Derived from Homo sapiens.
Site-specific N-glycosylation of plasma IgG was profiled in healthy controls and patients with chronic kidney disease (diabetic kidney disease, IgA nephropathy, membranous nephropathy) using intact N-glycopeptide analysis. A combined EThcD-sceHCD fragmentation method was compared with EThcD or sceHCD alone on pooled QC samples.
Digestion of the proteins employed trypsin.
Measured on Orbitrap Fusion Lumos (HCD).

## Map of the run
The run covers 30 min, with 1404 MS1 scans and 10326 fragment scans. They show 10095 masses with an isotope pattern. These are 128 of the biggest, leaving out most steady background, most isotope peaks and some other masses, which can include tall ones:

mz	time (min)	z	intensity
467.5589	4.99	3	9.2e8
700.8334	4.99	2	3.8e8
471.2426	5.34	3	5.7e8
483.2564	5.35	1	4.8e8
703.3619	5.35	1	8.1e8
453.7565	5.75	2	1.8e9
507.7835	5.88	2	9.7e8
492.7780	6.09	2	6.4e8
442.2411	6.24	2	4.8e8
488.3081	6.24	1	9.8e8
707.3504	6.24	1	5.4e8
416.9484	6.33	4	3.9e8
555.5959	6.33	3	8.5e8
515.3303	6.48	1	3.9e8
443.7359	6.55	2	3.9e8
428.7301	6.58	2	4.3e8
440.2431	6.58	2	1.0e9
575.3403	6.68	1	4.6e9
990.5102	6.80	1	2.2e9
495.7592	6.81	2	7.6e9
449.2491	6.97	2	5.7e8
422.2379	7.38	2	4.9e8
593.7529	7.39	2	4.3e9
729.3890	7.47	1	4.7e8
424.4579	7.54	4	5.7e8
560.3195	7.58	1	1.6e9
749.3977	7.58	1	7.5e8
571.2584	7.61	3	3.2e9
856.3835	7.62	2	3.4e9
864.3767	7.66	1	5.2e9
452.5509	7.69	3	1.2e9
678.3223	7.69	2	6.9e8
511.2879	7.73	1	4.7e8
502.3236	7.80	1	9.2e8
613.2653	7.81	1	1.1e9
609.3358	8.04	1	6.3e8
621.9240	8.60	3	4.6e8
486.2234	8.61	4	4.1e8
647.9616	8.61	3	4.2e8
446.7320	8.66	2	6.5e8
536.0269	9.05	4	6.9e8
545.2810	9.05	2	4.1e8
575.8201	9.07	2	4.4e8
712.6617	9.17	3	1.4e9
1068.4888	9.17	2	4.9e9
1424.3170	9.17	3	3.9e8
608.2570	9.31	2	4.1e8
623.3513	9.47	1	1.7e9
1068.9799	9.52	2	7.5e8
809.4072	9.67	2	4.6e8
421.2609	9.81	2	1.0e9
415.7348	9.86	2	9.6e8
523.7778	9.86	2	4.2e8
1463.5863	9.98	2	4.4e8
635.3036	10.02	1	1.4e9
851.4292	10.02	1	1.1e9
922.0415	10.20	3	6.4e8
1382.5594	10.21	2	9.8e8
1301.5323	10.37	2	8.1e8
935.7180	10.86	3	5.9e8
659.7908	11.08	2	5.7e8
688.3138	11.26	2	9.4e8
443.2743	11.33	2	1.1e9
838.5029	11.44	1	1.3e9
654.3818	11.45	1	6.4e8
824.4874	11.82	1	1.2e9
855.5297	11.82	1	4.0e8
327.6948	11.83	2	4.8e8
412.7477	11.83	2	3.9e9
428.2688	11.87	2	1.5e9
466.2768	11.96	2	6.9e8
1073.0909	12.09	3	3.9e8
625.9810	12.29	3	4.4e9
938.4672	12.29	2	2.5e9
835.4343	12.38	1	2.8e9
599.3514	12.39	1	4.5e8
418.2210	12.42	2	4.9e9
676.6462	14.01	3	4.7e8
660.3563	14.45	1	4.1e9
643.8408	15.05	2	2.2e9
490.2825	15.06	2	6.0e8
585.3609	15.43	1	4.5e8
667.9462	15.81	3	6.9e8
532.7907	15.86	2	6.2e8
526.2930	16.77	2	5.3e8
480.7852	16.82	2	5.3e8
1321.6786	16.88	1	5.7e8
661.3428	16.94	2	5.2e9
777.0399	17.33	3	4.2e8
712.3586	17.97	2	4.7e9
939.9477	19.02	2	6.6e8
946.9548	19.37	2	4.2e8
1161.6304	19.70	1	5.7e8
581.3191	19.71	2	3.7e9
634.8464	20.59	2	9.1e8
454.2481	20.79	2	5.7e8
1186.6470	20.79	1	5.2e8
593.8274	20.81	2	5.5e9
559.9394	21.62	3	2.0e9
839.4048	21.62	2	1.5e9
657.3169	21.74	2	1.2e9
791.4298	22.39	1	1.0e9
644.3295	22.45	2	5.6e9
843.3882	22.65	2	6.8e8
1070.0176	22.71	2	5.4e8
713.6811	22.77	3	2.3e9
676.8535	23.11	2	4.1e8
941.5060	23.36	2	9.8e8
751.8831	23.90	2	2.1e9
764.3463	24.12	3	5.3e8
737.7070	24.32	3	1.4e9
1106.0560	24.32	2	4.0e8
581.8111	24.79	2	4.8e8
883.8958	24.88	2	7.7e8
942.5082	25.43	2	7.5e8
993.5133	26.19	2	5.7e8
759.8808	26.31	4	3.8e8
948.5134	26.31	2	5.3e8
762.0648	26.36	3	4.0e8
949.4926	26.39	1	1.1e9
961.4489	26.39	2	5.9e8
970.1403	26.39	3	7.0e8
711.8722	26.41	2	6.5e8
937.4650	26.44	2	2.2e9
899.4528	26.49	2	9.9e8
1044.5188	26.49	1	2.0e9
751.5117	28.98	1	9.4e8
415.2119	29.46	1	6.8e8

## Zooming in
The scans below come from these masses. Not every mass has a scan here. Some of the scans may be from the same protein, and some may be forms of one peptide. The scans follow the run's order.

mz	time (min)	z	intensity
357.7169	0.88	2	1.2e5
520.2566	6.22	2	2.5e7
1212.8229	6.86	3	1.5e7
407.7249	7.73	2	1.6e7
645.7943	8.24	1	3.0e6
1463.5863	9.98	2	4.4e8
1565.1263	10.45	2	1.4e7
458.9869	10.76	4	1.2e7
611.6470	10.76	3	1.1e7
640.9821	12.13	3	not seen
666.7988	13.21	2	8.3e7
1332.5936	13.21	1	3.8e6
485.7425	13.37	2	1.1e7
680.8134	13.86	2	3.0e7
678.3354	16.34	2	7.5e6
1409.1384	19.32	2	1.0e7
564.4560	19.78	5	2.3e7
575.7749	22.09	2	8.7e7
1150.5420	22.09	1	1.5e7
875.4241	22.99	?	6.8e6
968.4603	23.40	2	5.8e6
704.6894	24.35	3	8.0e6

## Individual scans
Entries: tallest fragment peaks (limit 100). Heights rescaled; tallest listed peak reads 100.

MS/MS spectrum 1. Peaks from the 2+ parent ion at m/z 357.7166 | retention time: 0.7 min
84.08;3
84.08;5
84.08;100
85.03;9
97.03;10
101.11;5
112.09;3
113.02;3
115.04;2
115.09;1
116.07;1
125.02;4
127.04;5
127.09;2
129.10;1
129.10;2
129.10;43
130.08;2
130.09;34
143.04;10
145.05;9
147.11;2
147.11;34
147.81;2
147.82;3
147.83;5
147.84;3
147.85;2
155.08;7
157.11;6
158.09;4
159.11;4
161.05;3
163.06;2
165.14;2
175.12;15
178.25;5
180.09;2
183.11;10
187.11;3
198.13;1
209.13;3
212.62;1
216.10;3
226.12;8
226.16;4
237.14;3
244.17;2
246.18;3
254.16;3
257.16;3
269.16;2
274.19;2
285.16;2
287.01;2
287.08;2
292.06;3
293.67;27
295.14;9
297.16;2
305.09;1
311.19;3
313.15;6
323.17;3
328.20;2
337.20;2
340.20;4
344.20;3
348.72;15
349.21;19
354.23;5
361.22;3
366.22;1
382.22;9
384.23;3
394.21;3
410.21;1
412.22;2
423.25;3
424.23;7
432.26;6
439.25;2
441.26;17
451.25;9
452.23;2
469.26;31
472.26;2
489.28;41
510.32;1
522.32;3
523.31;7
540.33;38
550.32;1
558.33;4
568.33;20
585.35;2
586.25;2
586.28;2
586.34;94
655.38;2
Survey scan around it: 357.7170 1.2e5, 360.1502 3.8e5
Ranked matches:
- KPGASVR [98%]
Assignments:
- 175.12: y1
- 274.19: y2
- 361.22: y3
- 432.26: y4
- 489.28: y5
- 586.34: y6
- 293.67: y6^2
- 226.16: b2
- 157.11: y1-18
- 158.09: y1-17
- 257.16: y2-17
- 344.20: y3-17
- 472.26: y5-17
- 568.33: y6-18
- 285.16: y6-17^2
- 209.13: b2-17
- 101.11: a1
- 348.72: precursor-18^2
- 349.21: precursor-17^2
- 216.10: GAS internal
- 226.12: PGA internal
- 313.15: PGAS internal
- 412.22: PGASV internal
- 84.08: immonium K-17
- 112.09: immonium R-17

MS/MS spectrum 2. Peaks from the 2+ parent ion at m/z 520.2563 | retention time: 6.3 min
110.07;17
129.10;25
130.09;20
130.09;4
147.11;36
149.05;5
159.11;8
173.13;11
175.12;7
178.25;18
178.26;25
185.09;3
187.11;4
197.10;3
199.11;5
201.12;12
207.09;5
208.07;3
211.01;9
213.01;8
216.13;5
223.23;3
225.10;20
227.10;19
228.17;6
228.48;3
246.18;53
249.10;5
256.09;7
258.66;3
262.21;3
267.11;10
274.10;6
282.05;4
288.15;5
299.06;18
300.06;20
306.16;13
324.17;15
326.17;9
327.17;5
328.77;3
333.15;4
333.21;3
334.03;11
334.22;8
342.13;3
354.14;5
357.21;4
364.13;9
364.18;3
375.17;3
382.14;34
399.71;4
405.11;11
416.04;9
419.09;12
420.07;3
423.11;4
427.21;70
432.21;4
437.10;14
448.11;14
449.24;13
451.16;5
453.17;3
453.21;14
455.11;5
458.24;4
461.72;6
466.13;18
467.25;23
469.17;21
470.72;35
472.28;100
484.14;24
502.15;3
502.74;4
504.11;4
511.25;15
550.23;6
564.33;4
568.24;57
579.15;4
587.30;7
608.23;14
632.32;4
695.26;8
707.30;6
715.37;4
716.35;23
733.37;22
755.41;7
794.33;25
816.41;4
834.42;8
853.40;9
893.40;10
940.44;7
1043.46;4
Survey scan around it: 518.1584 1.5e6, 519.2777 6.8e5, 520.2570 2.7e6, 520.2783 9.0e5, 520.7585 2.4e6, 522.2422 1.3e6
Ranked matches:
- VSHEDPEVK [99%]
Assignments:
- 147.11: y1
- 246.18: y2
- 472.28: y4
- 587.30: y5
- 716.35: y6
- 853.40: y7
- 427.21: y7^2
- 940.44: y8
- 470.72: y8^2
- 187.11: b2
- 324.17: b3
- 453.21: b4
- 568.24: b5
- 333.15: b6^2
- 794.33: b7
- 893.40: b8
- 129.10: y1-18
- 130.09: y1-17
- 228.17: y2-18
- 357.21: y3-18
- 461.72: y8-18^2
- 306.16: b3-18
- 550.23: b5-18
- 159.11: a2
- 511.25: precursor-18^2
- 197.10: SH-28 internal
- 199.11: PE-28 internal
- 207.09: SH-18 internal
- 225.10: SH internal
- 227.10: PE internal
- 249.10: HE-18 internal
- 267.11: HE internal
- 326.17: PEV internal
- 342.13: EDP internal
- 354.14: SHE internal
- 364.13: HED-18 internal
- 382.14: HED internal
- 469.17: SHED internal
- 110.07: immonium H

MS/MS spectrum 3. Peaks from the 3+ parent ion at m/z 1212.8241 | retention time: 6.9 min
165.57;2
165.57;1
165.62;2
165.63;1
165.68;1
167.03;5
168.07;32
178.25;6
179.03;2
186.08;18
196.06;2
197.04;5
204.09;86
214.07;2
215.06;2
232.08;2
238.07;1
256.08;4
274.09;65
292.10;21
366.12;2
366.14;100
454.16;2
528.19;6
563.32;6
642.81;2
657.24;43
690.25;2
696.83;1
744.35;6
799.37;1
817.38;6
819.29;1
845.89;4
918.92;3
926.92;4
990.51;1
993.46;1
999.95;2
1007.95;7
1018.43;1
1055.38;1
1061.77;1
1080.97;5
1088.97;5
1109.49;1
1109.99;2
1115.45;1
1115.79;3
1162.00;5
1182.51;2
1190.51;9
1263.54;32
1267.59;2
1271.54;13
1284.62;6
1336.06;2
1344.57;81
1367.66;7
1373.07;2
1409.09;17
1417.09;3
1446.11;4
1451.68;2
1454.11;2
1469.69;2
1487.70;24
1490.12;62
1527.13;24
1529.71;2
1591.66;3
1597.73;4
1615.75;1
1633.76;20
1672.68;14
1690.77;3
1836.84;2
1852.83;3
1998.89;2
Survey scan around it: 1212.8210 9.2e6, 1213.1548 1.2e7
Ranked matches:
- YKN[Glycan:HexNAc4Hex5Fuc1NeuAc2]NSDISSTR as its M+1 isotope [90%]
Assignments:
- 563.32: y5
- 993.46: y9
- 817.38: b7-18
- 168.07: HexNAc-2H2O oxonium
- 186.08: HexNAc-H2O oxonium
- 204.09: HexNAc oxonium
- 274.09: NeuAc-H2O oxonium
- 292.10: NeuAc oxonium
- 366.14: HexHexNAc oxonium
- 528.19: Hex2HexNAc oxonium
- 642.81: Y0^2
- 657.24: HexHexNAcNeuAc oxonium
- 744.35: Y1^2
- 845.89: Y2^2
- 918.92: Y2+Fuc^2
- 926.92: Y3^2
- 1007.95: Y4^2
- 1088.97: Y5^2
- 1284.62: Y0
- 1487.70: Y1
- 1633.76: Y1+Fuc
- 1690.77: Y2
- 1836.84: Y2+Fuc
- 1852.83: Y3

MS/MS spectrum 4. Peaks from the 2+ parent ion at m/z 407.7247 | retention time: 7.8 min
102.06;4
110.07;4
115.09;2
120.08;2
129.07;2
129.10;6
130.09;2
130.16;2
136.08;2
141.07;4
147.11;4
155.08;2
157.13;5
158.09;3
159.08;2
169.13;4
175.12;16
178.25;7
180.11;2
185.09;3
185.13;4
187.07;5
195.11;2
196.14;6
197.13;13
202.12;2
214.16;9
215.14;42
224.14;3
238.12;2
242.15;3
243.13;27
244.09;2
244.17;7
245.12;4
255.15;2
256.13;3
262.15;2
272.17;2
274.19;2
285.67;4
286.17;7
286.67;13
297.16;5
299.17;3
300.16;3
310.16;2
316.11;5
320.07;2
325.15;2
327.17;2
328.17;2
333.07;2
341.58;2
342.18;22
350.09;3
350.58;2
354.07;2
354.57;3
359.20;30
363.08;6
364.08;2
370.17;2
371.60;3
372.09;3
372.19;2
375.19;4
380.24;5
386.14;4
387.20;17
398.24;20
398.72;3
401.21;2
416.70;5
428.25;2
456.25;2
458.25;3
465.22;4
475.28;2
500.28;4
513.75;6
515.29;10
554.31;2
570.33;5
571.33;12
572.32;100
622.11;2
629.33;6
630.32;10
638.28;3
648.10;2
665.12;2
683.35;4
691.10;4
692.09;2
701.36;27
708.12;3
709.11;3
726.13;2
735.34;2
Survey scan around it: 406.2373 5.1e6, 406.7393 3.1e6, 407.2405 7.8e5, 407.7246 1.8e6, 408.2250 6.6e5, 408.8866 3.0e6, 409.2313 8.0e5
Ranked matches:
- LQ[Deamidated]GKDPR [99%]
Assignments:
- 175.12: y1
- 272.17: y2
- 387.20: y3
- 515.29: y4
- 572.32: y5
- 701.36: y6
- 243.13: b2
- 300.16: b3
- 428.25: b4
- 158.09: y1-17
- 255.15: y2-17
- 370.17: y3-17
- 554.31: y5-18
- 683.35: y6-18
- 342.18: y6-18^2
- 215.14: a2
- 398.72: precursor-18^2
- 159.08: Q[Deamidated]G-28 internal
- 187.07: Q[Deamidated]G internal

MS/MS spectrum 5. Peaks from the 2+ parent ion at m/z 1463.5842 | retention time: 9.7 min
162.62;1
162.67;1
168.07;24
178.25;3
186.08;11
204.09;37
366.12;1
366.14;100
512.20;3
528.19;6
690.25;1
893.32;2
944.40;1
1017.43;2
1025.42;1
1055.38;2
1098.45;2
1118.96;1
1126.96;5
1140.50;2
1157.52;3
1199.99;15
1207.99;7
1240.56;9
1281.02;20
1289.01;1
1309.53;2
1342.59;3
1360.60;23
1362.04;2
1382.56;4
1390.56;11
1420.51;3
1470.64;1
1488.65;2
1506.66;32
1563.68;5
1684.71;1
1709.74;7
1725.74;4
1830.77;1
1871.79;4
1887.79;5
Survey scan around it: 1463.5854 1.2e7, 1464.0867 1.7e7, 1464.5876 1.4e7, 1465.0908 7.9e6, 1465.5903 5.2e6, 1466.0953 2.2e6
Ranked matches: not identified

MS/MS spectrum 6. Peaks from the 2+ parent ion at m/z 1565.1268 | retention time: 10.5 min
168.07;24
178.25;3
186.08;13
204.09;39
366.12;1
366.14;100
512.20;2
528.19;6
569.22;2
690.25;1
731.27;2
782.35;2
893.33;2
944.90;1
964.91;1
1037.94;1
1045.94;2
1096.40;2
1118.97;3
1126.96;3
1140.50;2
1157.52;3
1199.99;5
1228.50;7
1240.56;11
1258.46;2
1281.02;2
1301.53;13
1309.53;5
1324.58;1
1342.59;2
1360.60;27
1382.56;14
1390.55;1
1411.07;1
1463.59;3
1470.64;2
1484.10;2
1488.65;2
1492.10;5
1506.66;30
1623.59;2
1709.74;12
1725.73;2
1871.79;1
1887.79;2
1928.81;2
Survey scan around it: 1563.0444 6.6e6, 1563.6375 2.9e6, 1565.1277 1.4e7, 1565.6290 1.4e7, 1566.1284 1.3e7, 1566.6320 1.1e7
Ranked matches: unassigned

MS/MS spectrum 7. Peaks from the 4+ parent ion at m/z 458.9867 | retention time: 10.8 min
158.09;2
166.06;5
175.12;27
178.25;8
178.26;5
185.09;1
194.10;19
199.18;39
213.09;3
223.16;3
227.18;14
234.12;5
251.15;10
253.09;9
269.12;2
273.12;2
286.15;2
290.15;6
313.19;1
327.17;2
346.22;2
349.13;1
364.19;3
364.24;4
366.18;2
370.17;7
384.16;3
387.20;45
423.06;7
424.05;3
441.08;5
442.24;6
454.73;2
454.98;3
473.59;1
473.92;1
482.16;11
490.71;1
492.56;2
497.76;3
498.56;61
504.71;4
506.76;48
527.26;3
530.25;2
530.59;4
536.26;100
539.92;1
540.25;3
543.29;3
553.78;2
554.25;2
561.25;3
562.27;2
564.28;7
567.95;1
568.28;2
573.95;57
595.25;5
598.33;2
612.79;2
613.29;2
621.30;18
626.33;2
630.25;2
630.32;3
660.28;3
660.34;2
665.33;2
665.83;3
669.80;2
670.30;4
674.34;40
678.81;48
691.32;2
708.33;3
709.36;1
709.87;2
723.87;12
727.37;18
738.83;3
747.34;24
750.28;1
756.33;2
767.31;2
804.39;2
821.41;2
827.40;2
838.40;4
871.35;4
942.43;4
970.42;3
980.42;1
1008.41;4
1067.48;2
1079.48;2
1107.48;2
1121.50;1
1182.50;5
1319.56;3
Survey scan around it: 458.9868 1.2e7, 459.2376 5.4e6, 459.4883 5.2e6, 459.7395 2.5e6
Ranked matches:
- LMIYEVSNRPSGVPDR [95%]
Assignments:
- 175.12: y1
- 290.15: y2
- 387.20: y3
- 194.10: y3^2
- 543.29: y5
- 630.32: y6
- 727.37: y7
- 364.19: y7^2
- 442.24: y8^2
- 573.95: y15^3
- 553.78: b9^2
- 674.34: b12^2
- 723.87: b13^2
- 158.09: y1-17
- 273.12: y2-17
- 370.17: y3-17
- 709.36: y7-18
- 665.33: b12-18^2
- 665.83: b12-17^2
- 454.73: precursor-17^4
- 454.98: precursor-17^4 iso1

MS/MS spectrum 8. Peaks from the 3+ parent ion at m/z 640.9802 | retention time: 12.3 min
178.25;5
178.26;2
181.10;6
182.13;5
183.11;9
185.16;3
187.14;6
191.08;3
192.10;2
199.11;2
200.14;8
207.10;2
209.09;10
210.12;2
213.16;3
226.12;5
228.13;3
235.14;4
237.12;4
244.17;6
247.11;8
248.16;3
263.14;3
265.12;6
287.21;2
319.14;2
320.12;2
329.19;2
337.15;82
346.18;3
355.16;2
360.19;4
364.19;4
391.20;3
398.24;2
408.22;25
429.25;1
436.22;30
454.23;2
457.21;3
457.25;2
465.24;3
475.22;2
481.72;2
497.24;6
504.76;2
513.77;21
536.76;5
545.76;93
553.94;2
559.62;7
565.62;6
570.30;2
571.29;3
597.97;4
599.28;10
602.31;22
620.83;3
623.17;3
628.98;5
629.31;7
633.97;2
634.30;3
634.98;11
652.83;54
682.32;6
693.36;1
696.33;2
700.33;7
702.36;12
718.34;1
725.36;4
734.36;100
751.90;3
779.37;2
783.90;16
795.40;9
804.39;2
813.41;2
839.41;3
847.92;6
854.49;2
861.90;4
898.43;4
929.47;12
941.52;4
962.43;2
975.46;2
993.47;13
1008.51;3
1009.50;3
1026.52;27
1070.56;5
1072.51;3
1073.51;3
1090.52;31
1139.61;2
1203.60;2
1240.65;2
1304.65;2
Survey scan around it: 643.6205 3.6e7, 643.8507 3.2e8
Ranked matches:
- EPQVYTLPPSQE[Methyl]E[Methyl]M[Oxidation]TK [55%]
- EPQVYTLPPSREEM[Oxidation]TK [25%]
- EPQVYTLPP[Oxidation]SQE[Methyl]E[Methyl]MTK [5%]
- something else [15%]
Assignments under the best match:
- 248.16: y2
- 993.47: y8
- 497.24: y8^2
- 1090.52: y9
- 545.76: y9^2
- 1203.60: y10
- 602.31: y10^2
- 1304.65: y11
- 652.83: y11^2
- 734.36: y12^2
- 783.90: y13^2
- 847.92: y14^2
- 565.62: y14^3
- 597.97: y15^3
- 355.16: b3
- 454.23: b4
- 718.34: b6
- 929.47: y8-64
- 975.46: y8-18
- 465.24: y8-64^2
- 1026.52: y9-64
- 1072.51: y9-18
- 513.77: y9-64^2
- 536.76: y9-18^2
- 1139.61: y10-64
- 570.30: y10-64^2
- 1240.65: y11-64
- 620.83: y11-64^2
- 702.36: y12-64^2
- 725.36: y12-18^2
- 751.90: y13-64^2
- 839.41: y14-17^2
- 209.09: b2-18
- 337.15: b3-18
- 436.22: b4-18
- 599.28: b5-18
- 700.33: b6-18
- 813.41: b7-18
- 1008.51: b9-17
- 199.11: a2
- 634.98: precursor-18^3
- 200.14: QV-28 internal
- 226.12: PQ internal
- 228.13: QV internal
- 235.14: VY-28 internal
- 237.12: YT-28 internal
- 247.11: YT-18 internal
- 263.14: VY internal
- 265.12: YT internal
- 391.20: QVY internal
- 1073.51: y9-18 iso1

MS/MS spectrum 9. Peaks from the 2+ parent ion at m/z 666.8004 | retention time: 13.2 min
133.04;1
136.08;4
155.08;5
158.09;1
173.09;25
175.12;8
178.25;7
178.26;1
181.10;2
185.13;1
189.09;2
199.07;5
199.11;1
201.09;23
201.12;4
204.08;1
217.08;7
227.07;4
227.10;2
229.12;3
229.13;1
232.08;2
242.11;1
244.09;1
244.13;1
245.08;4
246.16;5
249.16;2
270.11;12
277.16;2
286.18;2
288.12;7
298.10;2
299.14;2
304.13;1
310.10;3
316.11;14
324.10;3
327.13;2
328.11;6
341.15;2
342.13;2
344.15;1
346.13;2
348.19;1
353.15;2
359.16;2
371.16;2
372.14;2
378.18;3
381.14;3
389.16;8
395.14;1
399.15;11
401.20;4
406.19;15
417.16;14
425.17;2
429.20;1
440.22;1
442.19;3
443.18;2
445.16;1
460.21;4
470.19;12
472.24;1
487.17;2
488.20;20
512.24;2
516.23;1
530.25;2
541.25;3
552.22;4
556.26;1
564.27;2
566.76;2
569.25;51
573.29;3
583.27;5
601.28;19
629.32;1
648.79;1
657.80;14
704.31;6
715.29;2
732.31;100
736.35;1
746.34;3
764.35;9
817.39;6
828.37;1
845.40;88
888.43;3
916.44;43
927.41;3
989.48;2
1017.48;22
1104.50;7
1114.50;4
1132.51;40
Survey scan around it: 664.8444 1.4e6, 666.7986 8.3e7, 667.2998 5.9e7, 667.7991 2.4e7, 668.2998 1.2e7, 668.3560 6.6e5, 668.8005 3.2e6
Ranked matches:
- AEDTAIYYC[Carbamidomethyl]AR [99%]
Assignments:
- 175.12: y1
- 246.16: y2
- 406.19: y3
- 569.25: y4
- 732.31: y5
- 845.40: y6
- 916.44: y7
- 1017.48: y8
- 1132.51: y9
- 566.76: y9^2
- 201.09: b2
- 316.11: b3
- 417.16: b4
- 488.20: b5
- 601.28: b6
- 764.35: b7
- 927.41: b8
- 158.09: y1-17
- 229.13: y2-17
- 389.16: y3-17
- 552.22: y4-17
- 715.29: y5-17
- 828.37: y6-17
- 1114.50: y9-18
- 298.10: b3-18
- 399.15: b4-18
- 470.19: b5-18
- 583.27: b6-18
- 746.34: b7-18
- 173.09: a2
- 288.12: a3
- 460.21: a5
- 573.29: a6
- 736.35: a7
- 657.80: precursor-18^2
- 185.13: AI internal
- 189.09: DT-28 internal
- 199.07: DT-18 internal
- 204.08: C[Carbamidomethyl]A-28 internal
- 217.08: DT internal
- 227.07: ED-18 internal
- 232.08: C[Carbamidomethyl]A internal
- 245.08: ED internal
- 249.16: IY-28 internal
- 277.16: IY internal
- 286.18: TAI internal
- 299.14: YY-28 internal
- 324.10: YC[Carbamidomethyl] internal
- 327.13: YY internal
- 328.11: EDT-18 internal
- 346.13: EDT internal
- 348.19: AIY internal
- 395.14: YC[Carbamidomethyl]A internal
- 401.20: DTAI internal
- 440.22: IYY internal
- 487.17: YYC[Carbamidomethyl] internal
- 133.04: immonium C(cam)
- 136.08: immonium Y

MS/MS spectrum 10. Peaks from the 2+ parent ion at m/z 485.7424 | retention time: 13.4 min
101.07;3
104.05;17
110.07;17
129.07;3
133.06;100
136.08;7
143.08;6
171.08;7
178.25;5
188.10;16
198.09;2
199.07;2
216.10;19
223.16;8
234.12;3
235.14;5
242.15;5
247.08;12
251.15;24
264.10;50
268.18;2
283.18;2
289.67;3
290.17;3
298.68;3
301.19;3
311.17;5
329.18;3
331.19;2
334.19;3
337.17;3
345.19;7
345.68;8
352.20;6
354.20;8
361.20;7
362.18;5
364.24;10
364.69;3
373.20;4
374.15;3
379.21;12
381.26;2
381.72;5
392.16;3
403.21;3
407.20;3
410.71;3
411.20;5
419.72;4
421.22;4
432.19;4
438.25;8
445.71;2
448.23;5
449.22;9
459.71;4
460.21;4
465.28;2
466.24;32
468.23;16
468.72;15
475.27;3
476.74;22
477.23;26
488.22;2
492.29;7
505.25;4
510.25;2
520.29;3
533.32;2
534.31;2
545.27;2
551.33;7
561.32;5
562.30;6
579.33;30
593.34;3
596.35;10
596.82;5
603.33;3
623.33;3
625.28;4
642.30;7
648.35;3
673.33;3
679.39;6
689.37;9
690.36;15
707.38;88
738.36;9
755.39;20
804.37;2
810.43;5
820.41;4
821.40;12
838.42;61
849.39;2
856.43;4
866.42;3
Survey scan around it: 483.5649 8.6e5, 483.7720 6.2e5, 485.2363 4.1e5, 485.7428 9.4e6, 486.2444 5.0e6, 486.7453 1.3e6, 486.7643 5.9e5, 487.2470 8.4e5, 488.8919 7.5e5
Ranked matches:
- NTLHLQMN [99%]
Assignments:
- 133.06: y1
- 264.10: y2
- 392.16: y3
- 505.25: y4
- 642.30: y5
- 755.39: y6
- 856.43: y7
- 216.10: b2
- 329.18: b3
- 466.24: b4
- 579.33: b5
- 290.17: b5^2
- 707.38: b6
- 354.20: b6^2
- 838.42: b7
- 419.72: b7^2
- 247.08: y2-17
- 374.15: y3-18
- 488.22: y4-17
- 625.28: y5-17
- 738.36: y6-17
- 198.09: b2-18
- 199.07: b2-17
- 311.17: b3-18
- 448.23: b4-18
- 449.22: b4-17
- 561.32: b5-18
- 562.30: b5-17
- 689.37: b6-18
- 690.36: b6-17
- 345.19: b6-18^2
- 345.68: b6-17^2
- 820.41: b7-18
- 821.40: b7-17
- 410.71: b7-18^2
- 411.20: b7-17^2
- 188.10: a2
- 301.19: a3
- 438.25: a4
- 551.33: a5
- 679.39: a6
- 810.43: a7
- 476.74: precursor-18^2
- 477.23: precursor-17^2
- 223.16: LH-28 internal
- 242.15: LQ internal
- 251.15: LH internal
- 334.19: TLH-18 internal
- 352.20: TLH internal
- 364.24: LHL internal
- 379.21: HLQ internal
- 465.28: TLHL internal
- 492.29: LHLQ internal
- 510.25: HLQM internal
- 101.07: immonium Q
- 104.05: immonium M
- 110.07: immonium H

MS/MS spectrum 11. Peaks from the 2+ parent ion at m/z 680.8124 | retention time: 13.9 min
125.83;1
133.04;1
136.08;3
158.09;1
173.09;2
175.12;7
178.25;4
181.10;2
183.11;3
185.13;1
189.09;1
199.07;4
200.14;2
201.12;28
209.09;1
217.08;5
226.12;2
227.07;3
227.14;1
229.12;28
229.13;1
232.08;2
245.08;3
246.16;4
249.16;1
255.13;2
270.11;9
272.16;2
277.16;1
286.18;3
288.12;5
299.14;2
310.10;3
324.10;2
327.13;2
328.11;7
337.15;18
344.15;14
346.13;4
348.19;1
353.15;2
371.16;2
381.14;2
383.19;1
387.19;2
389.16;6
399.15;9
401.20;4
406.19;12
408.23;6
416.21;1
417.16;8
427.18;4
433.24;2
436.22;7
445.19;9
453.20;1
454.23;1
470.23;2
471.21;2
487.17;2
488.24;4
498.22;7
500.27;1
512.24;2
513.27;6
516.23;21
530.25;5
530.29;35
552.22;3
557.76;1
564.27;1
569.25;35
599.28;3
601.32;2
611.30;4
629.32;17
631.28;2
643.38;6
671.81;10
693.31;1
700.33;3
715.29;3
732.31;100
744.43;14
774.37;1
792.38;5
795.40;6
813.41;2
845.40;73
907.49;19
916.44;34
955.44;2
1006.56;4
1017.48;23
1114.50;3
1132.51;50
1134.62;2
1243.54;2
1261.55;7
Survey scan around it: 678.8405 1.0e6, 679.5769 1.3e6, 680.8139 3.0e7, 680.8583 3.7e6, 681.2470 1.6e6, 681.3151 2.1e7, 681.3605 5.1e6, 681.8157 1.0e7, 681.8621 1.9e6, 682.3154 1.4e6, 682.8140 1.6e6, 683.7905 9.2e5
Ranked matches: no peptide assigned

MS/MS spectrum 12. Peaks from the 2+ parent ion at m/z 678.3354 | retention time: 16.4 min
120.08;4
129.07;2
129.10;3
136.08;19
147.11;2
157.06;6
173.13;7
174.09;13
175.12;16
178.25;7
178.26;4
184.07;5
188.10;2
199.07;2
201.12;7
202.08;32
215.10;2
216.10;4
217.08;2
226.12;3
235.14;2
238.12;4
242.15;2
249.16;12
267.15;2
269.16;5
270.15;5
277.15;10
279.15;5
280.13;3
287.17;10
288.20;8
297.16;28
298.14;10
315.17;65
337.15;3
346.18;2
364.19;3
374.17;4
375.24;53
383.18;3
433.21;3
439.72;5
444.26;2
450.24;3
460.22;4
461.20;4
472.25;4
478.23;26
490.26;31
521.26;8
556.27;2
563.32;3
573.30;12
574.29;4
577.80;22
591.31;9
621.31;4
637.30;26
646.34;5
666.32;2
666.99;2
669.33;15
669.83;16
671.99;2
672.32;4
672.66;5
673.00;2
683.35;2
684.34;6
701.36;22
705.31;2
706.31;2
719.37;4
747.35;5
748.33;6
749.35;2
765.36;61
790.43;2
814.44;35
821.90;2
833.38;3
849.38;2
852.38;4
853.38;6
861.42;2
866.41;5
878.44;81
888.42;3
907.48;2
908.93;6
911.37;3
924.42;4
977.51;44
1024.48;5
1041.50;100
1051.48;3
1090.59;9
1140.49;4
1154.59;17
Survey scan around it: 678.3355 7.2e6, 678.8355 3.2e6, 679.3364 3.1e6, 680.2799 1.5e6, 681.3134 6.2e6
Ranked matches:
- NSLYLQM[Oxidation]N[Deamidated]SLR [99%]
Assignments:
- 175.12: y1
- 288.20: y2
- 375.24: y3
- 490.26: y4
- 637.30: y5
- 765.36: y6
- 383.18: y6^2
- 878.44: y7
- 439.72: y7^2
- 1041.50: y8
- 521.26: y8^2
- 1154.59: y9
- 577.80: y9^2
- 621.31: y10^2
- 202.08: b2
- 315.17: b3
- 478.23: b4
- 591.31: b5
- 719.37: b6
- 866.41: b7
- 472.25: y4-18
- 747.35: y6-18
- 748.33: y6-17
- 374.17: y6-18^2
- 814.44: y7-64
- 861.42: y7-17
- 977.51: y8-64
- 1024.48: y8-17
- 1090.59: y9-64
- 184.07: b2-18
- 297.16: b3-18
- 298.14: b3-17
- 460.22: b4-18
- 461.20: b4-17
- 573.30: b5-18
- 701.36: b6-18
- 849.38: b7-17
- 174.09: a2
- 287.17: a3
- 450.24: a4
- 563.32: a5
- 646.34: precursor-64^2
- 669.33: precursor-18^2
- 669.83: precursor-17^2
- 173.13: SL-28 internal
- 201.12: SL internal
- 242.15: LQ internal
- 249.16: LY-28 internal
- 277.15: LY internal
- 346.18: SLY-18 internal
- 364.19: SLY internal
- 136.08: immonium Y

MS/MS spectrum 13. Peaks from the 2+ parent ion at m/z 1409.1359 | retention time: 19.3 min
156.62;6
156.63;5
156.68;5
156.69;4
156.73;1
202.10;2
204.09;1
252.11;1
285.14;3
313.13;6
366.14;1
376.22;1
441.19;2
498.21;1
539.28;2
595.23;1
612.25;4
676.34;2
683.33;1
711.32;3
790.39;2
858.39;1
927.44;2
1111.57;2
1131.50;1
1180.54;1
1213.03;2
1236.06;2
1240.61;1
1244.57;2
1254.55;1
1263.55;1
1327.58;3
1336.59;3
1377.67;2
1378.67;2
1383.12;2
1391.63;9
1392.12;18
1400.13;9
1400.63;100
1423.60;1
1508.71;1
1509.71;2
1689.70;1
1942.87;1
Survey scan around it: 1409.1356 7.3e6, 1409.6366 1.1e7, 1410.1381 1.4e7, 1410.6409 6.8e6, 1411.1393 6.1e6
Ranked matches:
- W[Oxidation]QQGNVFSC[Carbamidomethyl]SVMHEALHNHYTQK [35%]
- something else [65%]
Assignments:
- 376.22: y3
- 539.28: y4
- 676.34: y5
- 790.39: y6
- 927.44: y7
- 1111.57: y9
- 1240.61: y10
- 1377.67: y11
- 1508.71: y12
- 313.13: b2-18
- 441.19: b3-18
- 498.21: b4-18
- 612.25: b5-18
- 711.32: b6-18
- 858.39: b7-18
- 1131.50: b19-17^2
- 1213.03: b20-17^2
- 1327.58: b22-17^2
- 1400.13: precursor-18^2
- 1400.63: precursor-17^2
- 252.11: HN internal
- 1378.67: y11 iso1
- 1509.71: y12 iso1

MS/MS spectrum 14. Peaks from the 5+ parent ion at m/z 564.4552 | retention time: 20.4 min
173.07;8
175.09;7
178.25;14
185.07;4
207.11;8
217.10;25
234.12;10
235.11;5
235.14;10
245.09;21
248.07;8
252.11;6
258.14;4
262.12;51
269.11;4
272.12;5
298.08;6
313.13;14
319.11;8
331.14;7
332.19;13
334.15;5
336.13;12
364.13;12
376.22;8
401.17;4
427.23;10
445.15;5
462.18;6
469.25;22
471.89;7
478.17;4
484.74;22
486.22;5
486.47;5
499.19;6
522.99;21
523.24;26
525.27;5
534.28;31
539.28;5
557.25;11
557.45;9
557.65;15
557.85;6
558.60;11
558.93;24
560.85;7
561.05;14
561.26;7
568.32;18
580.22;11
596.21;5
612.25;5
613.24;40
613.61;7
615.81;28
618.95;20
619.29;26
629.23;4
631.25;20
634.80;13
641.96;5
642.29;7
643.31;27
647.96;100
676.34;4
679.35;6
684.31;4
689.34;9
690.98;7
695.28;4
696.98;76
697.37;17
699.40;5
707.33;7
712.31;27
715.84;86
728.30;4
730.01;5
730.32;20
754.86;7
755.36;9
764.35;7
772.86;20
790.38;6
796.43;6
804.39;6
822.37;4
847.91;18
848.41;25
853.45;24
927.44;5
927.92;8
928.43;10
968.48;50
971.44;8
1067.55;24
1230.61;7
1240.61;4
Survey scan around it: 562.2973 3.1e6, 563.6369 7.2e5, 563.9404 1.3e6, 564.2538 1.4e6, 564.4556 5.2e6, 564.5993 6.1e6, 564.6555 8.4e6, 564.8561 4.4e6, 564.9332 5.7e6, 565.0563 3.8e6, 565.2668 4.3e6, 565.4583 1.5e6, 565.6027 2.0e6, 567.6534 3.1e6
Ranked matches:
- W[Oxidation]QEGNVFSC[Carbamidomethyl]SVMHEALHNHYTQK [70%]
- something else [30%]
Assignments:
- 376.22: y3
- 539.28: y4
- 676.34: y5
- 790.38: y6
- 927.44: y7
- 1240.61: y10
- 689.34: y11^2
- 754.86: y12^2
- 804.39: y13^2
- 847.91: y14^2
- 927.92: y15^2
- 618.95: y15^3
- 971.44: y16^2
- 647.96: y16^3
- 696.98: y17^3
- 730.01: y18^3
- 331.14: b2
- 631.25: b5
- 730.32: b6
- 258.14: y2-17
- 313.13: b2-18
- 499.19: b4-18
- 613.24: b5-18
- 712.31: b6-18
- 175.09: a1
- 560.85: precursor-18^5
- 561.05: precursor-17^5
- 561.26: precursor-17^5 iso1
- 619.29: y15^3 iso1
- 755.36: y12^2 iso1
- 848.41: y14^2 iso1
- 928.43: y15^2 iso1

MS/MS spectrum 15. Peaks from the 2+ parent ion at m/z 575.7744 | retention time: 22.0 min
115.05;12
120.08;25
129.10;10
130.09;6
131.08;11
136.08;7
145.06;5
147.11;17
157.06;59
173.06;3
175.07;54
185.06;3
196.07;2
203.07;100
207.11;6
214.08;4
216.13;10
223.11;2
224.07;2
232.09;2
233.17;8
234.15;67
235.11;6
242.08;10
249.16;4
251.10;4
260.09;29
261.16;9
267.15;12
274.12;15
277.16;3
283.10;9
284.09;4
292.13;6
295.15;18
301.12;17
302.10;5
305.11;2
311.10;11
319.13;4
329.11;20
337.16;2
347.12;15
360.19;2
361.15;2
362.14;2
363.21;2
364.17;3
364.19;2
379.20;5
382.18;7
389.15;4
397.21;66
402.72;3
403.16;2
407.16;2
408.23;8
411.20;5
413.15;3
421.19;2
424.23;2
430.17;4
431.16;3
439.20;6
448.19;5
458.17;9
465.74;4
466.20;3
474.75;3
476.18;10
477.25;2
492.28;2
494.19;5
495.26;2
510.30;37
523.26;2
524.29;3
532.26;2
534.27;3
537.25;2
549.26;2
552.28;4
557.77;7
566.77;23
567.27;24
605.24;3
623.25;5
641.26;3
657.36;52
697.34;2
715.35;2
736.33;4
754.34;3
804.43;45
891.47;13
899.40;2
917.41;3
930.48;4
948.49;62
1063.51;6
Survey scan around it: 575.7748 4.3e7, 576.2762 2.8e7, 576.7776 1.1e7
Ranked matches:
- SDGSFFLYSK [99%]
Assignments:
- 147.11: y1
- 234.15: y2
- 397.21: y3
- 510.30: y4
- 657.36: y5
- 804.43: y6
- 402.72: y6^2
- 891.47: y7
- 948.49: y8
- 474.75: y8^2
- 1063.51: y9
- 532.26: y9^2
- 203.07: b2
- 260.09: b3
- 347.12: b4
- 494.19: b5
- 641.26: b6
- 754.34: b7
- 917.41: b8
- 129.10: y1-18
- 130.09: y1-17
- 216.13: y2-18
- 379.20: y3-18
- 492.28: y4-18
- 930.48: y8-18
- 465.74: y8-18^2
- 523.26: y9-18^2
- 185.06: b2-18
- 242.08: b3-18
- 329.11: b4-18
- 476.18: b5-18
- 623.25: b6-18
- 736.33: b7-18
- 899.40: b8-18
- 175.07: a2
- 232.09: a3
- 319.13: a4
- 466.20: a5
- 566.77: precursor-18^2
- 145.06: GS internal
- 173.06: DG internal
- 207.11: SF-28 internal
- 223.11: YS-28 internal
- 233.17: FL-28 internal
- 235.11: SF internal
- 249.16: LY-28 internal
- 251.10: YS internal
- 261.16: FL internal
- 267.15: FF-28 internal
- 274.12: GSF-18 internal
- 277.16: LY internal
- 292.13: GSF internal
- 295.15: FF internal
- 364.17: SFF-18 internal
- 364.19: LYS internal
- 382.18: SFF internal
- 407.16: DGSF internal
- 408.23: FFL internal
- 424.23: FLY internal
- 439.20: GSFF internal
- 495.26: SFFL internal
- 120.08: immonium F
- 136.08: immonium Y
- 567.27: precursor-18^2 iso1

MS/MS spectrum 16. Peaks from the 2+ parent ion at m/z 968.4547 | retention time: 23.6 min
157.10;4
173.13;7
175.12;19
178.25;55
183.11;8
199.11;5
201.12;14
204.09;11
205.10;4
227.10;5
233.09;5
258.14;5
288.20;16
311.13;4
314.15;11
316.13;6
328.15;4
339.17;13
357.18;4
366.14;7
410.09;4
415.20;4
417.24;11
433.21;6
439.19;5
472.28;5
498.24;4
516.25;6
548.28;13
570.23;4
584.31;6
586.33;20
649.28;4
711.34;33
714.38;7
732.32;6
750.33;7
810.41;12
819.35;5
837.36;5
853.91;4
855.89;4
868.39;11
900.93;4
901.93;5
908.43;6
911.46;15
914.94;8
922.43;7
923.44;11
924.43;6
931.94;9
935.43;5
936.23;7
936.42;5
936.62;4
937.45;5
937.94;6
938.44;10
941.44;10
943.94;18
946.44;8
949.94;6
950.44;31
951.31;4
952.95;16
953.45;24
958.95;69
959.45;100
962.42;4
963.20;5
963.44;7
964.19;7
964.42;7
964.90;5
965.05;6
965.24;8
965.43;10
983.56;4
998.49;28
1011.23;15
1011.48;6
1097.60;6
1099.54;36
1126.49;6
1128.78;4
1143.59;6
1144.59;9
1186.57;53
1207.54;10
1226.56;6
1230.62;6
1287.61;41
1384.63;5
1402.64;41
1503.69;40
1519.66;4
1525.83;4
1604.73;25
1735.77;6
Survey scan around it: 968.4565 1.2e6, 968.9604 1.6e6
Ranked matches: unidentified

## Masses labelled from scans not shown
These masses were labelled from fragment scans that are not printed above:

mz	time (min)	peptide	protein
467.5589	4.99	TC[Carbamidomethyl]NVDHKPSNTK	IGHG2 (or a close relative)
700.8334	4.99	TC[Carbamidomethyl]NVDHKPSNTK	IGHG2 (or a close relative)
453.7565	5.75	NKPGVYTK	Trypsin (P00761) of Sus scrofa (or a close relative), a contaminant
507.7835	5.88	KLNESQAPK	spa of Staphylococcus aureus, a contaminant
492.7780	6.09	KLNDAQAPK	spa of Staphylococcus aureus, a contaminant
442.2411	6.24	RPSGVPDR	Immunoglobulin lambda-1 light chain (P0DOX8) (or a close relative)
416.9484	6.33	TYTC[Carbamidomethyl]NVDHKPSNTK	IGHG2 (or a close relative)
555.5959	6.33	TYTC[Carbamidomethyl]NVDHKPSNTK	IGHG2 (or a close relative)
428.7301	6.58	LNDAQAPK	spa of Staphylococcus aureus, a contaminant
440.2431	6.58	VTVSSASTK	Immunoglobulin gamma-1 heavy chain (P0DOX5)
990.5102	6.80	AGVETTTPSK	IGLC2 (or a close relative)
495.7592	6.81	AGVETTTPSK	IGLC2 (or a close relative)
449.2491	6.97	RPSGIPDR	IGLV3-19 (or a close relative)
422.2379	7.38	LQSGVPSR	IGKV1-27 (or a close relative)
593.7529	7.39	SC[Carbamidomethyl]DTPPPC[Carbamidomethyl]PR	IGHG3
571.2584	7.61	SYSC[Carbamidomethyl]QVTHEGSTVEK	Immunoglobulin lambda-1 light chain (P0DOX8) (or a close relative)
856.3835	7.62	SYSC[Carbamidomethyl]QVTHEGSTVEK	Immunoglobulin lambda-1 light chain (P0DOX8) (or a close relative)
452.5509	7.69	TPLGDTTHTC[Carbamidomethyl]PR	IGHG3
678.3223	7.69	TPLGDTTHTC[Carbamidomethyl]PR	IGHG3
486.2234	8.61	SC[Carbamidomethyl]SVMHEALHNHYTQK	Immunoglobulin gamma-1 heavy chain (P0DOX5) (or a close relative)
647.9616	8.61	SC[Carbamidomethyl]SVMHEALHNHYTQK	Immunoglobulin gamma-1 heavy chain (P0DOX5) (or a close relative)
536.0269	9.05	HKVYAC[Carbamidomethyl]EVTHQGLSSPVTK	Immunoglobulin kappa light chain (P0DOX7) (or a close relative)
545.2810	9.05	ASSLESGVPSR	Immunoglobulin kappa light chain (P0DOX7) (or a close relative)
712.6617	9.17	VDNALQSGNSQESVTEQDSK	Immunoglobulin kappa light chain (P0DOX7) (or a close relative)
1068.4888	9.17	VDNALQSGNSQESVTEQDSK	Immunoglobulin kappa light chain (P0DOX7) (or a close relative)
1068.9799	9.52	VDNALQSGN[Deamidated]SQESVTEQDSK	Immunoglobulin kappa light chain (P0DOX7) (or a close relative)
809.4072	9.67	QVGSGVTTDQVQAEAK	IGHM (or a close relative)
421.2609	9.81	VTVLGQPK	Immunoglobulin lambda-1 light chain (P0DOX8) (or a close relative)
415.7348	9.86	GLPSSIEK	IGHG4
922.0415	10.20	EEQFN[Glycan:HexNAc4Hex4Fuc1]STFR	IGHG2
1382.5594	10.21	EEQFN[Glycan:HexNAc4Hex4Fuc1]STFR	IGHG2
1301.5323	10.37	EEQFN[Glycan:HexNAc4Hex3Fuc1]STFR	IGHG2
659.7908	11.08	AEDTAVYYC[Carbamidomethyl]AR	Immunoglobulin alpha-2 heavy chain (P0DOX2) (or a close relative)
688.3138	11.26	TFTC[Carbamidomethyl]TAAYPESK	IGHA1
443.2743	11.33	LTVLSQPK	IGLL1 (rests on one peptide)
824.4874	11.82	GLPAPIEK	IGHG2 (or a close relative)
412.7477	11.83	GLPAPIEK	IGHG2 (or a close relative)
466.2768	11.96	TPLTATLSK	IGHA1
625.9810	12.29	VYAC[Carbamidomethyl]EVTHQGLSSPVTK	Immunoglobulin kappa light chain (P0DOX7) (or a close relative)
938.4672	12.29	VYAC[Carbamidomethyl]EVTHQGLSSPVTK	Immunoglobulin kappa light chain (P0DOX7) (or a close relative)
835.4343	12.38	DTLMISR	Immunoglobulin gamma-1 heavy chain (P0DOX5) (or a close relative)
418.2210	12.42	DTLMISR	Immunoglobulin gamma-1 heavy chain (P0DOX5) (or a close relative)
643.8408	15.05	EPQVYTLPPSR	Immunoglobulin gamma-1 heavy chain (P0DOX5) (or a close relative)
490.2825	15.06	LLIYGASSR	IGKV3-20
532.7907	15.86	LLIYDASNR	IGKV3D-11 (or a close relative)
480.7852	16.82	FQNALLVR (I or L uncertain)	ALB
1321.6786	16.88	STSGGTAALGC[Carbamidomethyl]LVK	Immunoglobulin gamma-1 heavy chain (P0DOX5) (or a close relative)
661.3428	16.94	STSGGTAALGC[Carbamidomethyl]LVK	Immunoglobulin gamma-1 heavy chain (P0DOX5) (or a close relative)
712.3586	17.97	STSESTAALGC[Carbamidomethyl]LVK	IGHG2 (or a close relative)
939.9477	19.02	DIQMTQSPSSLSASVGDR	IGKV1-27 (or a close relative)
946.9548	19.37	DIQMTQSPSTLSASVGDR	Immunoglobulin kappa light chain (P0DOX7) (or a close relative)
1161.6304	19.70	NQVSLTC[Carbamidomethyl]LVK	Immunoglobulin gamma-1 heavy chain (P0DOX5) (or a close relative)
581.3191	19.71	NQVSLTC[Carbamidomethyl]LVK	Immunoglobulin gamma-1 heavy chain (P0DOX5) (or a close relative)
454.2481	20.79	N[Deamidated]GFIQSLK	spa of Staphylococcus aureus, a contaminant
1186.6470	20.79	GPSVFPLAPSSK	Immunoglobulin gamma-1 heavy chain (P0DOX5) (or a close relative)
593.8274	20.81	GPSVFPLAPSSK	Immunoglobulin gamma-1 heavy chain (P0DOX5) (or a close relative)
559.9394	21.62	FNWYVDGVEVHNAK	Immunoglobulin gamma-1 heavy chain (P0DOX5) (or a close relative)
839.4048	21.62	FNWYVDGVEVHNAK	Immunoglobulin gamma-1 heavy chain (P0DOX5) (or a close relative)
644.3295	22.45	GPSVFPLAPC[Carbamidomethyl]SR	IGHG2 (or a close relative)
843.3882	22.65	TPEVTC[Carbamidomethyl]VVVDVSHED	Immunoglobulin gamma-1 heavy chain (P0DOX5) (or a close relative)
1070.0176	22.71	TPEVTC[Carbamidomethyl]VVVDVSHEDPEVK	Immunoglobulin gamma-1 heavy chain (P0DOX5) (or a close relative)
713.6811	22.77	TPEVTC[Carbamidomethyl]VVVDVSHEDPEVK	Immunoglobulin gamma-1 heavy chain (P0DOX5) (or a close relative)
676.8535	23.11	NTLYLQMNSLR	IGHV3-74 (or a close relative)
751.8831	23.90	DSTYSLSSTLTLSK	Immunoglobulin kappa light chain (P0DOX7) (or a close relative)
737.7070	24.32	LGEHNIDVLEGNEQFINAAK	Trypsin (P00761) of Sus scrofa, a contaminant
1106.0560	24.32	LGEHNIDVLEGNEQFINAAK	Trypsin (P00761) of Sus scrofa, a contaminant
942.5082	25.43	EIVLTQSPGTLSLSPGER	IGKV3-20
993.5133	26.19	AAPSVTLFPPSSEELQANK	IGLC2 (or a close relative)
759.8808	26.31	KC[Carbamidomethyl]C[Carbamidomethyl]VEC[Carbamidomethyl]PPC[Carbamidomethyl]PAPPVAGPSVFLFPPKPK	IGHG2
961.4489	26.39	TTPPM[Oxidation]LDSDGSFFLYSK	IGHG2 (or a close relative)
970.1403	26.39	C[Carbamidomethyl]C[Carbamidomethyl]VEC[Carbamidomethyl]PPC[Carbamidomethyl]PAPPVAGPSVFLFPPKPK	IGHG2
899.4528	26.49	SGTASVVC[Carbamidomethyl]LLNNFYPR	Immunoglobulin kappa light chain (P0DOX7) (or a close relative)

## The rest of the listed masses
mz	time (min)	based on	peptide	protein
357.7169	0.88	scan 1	KPGASVR	Immunoglobulin epsilon heavy chain (P0DOX4)
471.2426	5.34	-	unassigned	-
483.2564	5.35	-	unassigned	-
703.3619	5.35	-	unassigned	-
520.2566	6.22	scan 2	VSHEDPEVK	Immunoglobulin gamma-1 heavy chain (P0DOX5) (or a close relative)
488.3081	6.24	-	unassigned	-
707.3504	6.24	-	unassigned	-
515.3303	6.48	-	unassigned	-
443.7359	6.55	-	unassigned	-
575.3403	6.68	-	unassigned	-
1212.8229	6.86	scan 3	YKN[Glycan:HexNAc4Hex5Fuc1NeuAc2]NSDISSTR as its M+1 isotope	IGHM
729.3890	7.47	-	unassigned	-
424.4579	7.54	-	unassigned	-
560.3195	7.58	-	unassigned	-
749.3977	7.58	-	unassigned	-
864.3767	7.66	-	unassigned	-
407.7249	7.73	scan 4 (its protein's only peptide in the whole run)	LQ[Deamidated]GKDPR	KIF1C (rests on one peptide)
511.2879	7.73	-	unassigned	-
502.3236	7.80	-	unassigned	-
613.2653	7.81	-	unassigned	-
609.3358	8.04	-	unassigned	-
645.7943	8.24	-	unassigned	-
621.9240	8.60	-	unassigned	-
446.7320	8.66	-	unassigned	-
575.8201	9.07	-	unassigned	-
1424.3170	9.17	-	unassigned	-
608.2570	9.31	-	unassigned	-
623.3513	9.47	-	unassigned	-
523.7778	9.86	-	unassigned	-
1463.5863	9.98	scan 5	unassigned	-
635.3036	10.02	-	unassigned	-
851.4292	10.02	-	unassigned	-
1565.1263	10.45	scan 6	unassigned	-
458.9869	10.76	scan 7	LMIYEVSNRPSGVPDR	IGLV2-18
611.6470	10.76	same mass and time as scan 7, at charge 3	LMIYEVSNRPSGVPDR	IGLV2-18
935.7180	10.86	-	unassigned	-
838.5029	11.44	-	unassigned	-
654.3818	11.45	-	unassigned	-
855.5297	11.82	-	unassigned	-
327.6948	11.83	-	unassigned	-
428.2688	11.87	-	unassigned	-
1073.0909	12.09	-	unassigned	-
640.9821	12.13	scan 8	EPQVYTLPPSQE[Methyl]E[Methyl]M[Oxidation]TK (uncertain)	IGHG4, if the peptide is right
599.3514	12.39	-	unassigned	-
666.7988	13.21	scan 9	AEDTAIYYC[Carbamidomethyl]AR	-
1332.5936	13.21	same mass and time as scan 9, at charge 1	AEDTAIYYC[Carbamidomethyl]AR	-
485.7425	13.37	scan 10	NTLHLQMN	IGHV3-38-3
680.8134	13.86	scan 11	unassigned	-
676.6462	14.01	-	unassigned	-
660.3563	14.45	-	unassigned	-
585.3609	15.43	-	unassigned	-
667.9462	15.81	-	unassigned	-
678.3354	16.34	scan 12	NSLYLQM[Oxidation]N[Deamidated]SLR	IGHV3-7 (or a close relative)
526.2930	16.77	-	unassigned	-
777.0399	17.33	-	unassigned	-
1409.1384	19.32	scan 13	W[Oxidation]QQGNVFSC[Carbamidomethyl]SVMHEALHNHYTQK (only a guess)	Immunoglobulin gamma-1 heavy chain (P0DOX5) (or a close relative), if the peptide is right
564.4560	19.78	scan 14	W[Oxidation]QEGNVFSC[Carbamidomethyl]SVMHEALHNHYTQK (uncertain)	IGHG4, if the peptide is right
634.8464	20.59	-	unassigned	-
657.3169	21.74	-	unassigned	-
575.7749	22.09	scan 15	SDGSFFLYSK	Immunoglobulin gamma-1 heavy chain (P0DOX5) (or a close relative)
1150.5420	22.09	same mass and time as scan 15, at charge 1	SDGSFFLYSK	Immunoglobulin gamma-1 heavy chain (P0DOX5) (or a close relative)
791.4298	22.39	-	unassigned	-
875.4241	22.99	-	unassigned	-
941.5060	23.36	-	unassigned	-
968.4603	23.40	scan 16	unassigned	-
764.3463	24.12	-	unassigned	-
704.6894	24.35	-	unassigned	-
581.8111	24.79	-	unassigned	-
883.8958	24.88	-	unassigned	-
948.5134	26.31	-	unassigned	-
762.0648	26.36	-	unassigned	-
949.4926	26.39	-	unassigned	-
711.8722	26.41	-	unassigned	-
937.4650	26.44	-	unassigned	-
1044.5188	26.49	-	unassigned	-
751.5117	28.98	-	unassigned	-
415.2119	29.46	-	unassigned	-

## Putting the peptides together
- Scans 2 and 15: 2 peptides of Immunoglobulin gamma-1 heavy chain (P0DOX5). These scans cover residues 268-276 and 402-411 of its 449 residues. Each could also come from a close relative. Scan 13 may belong here too.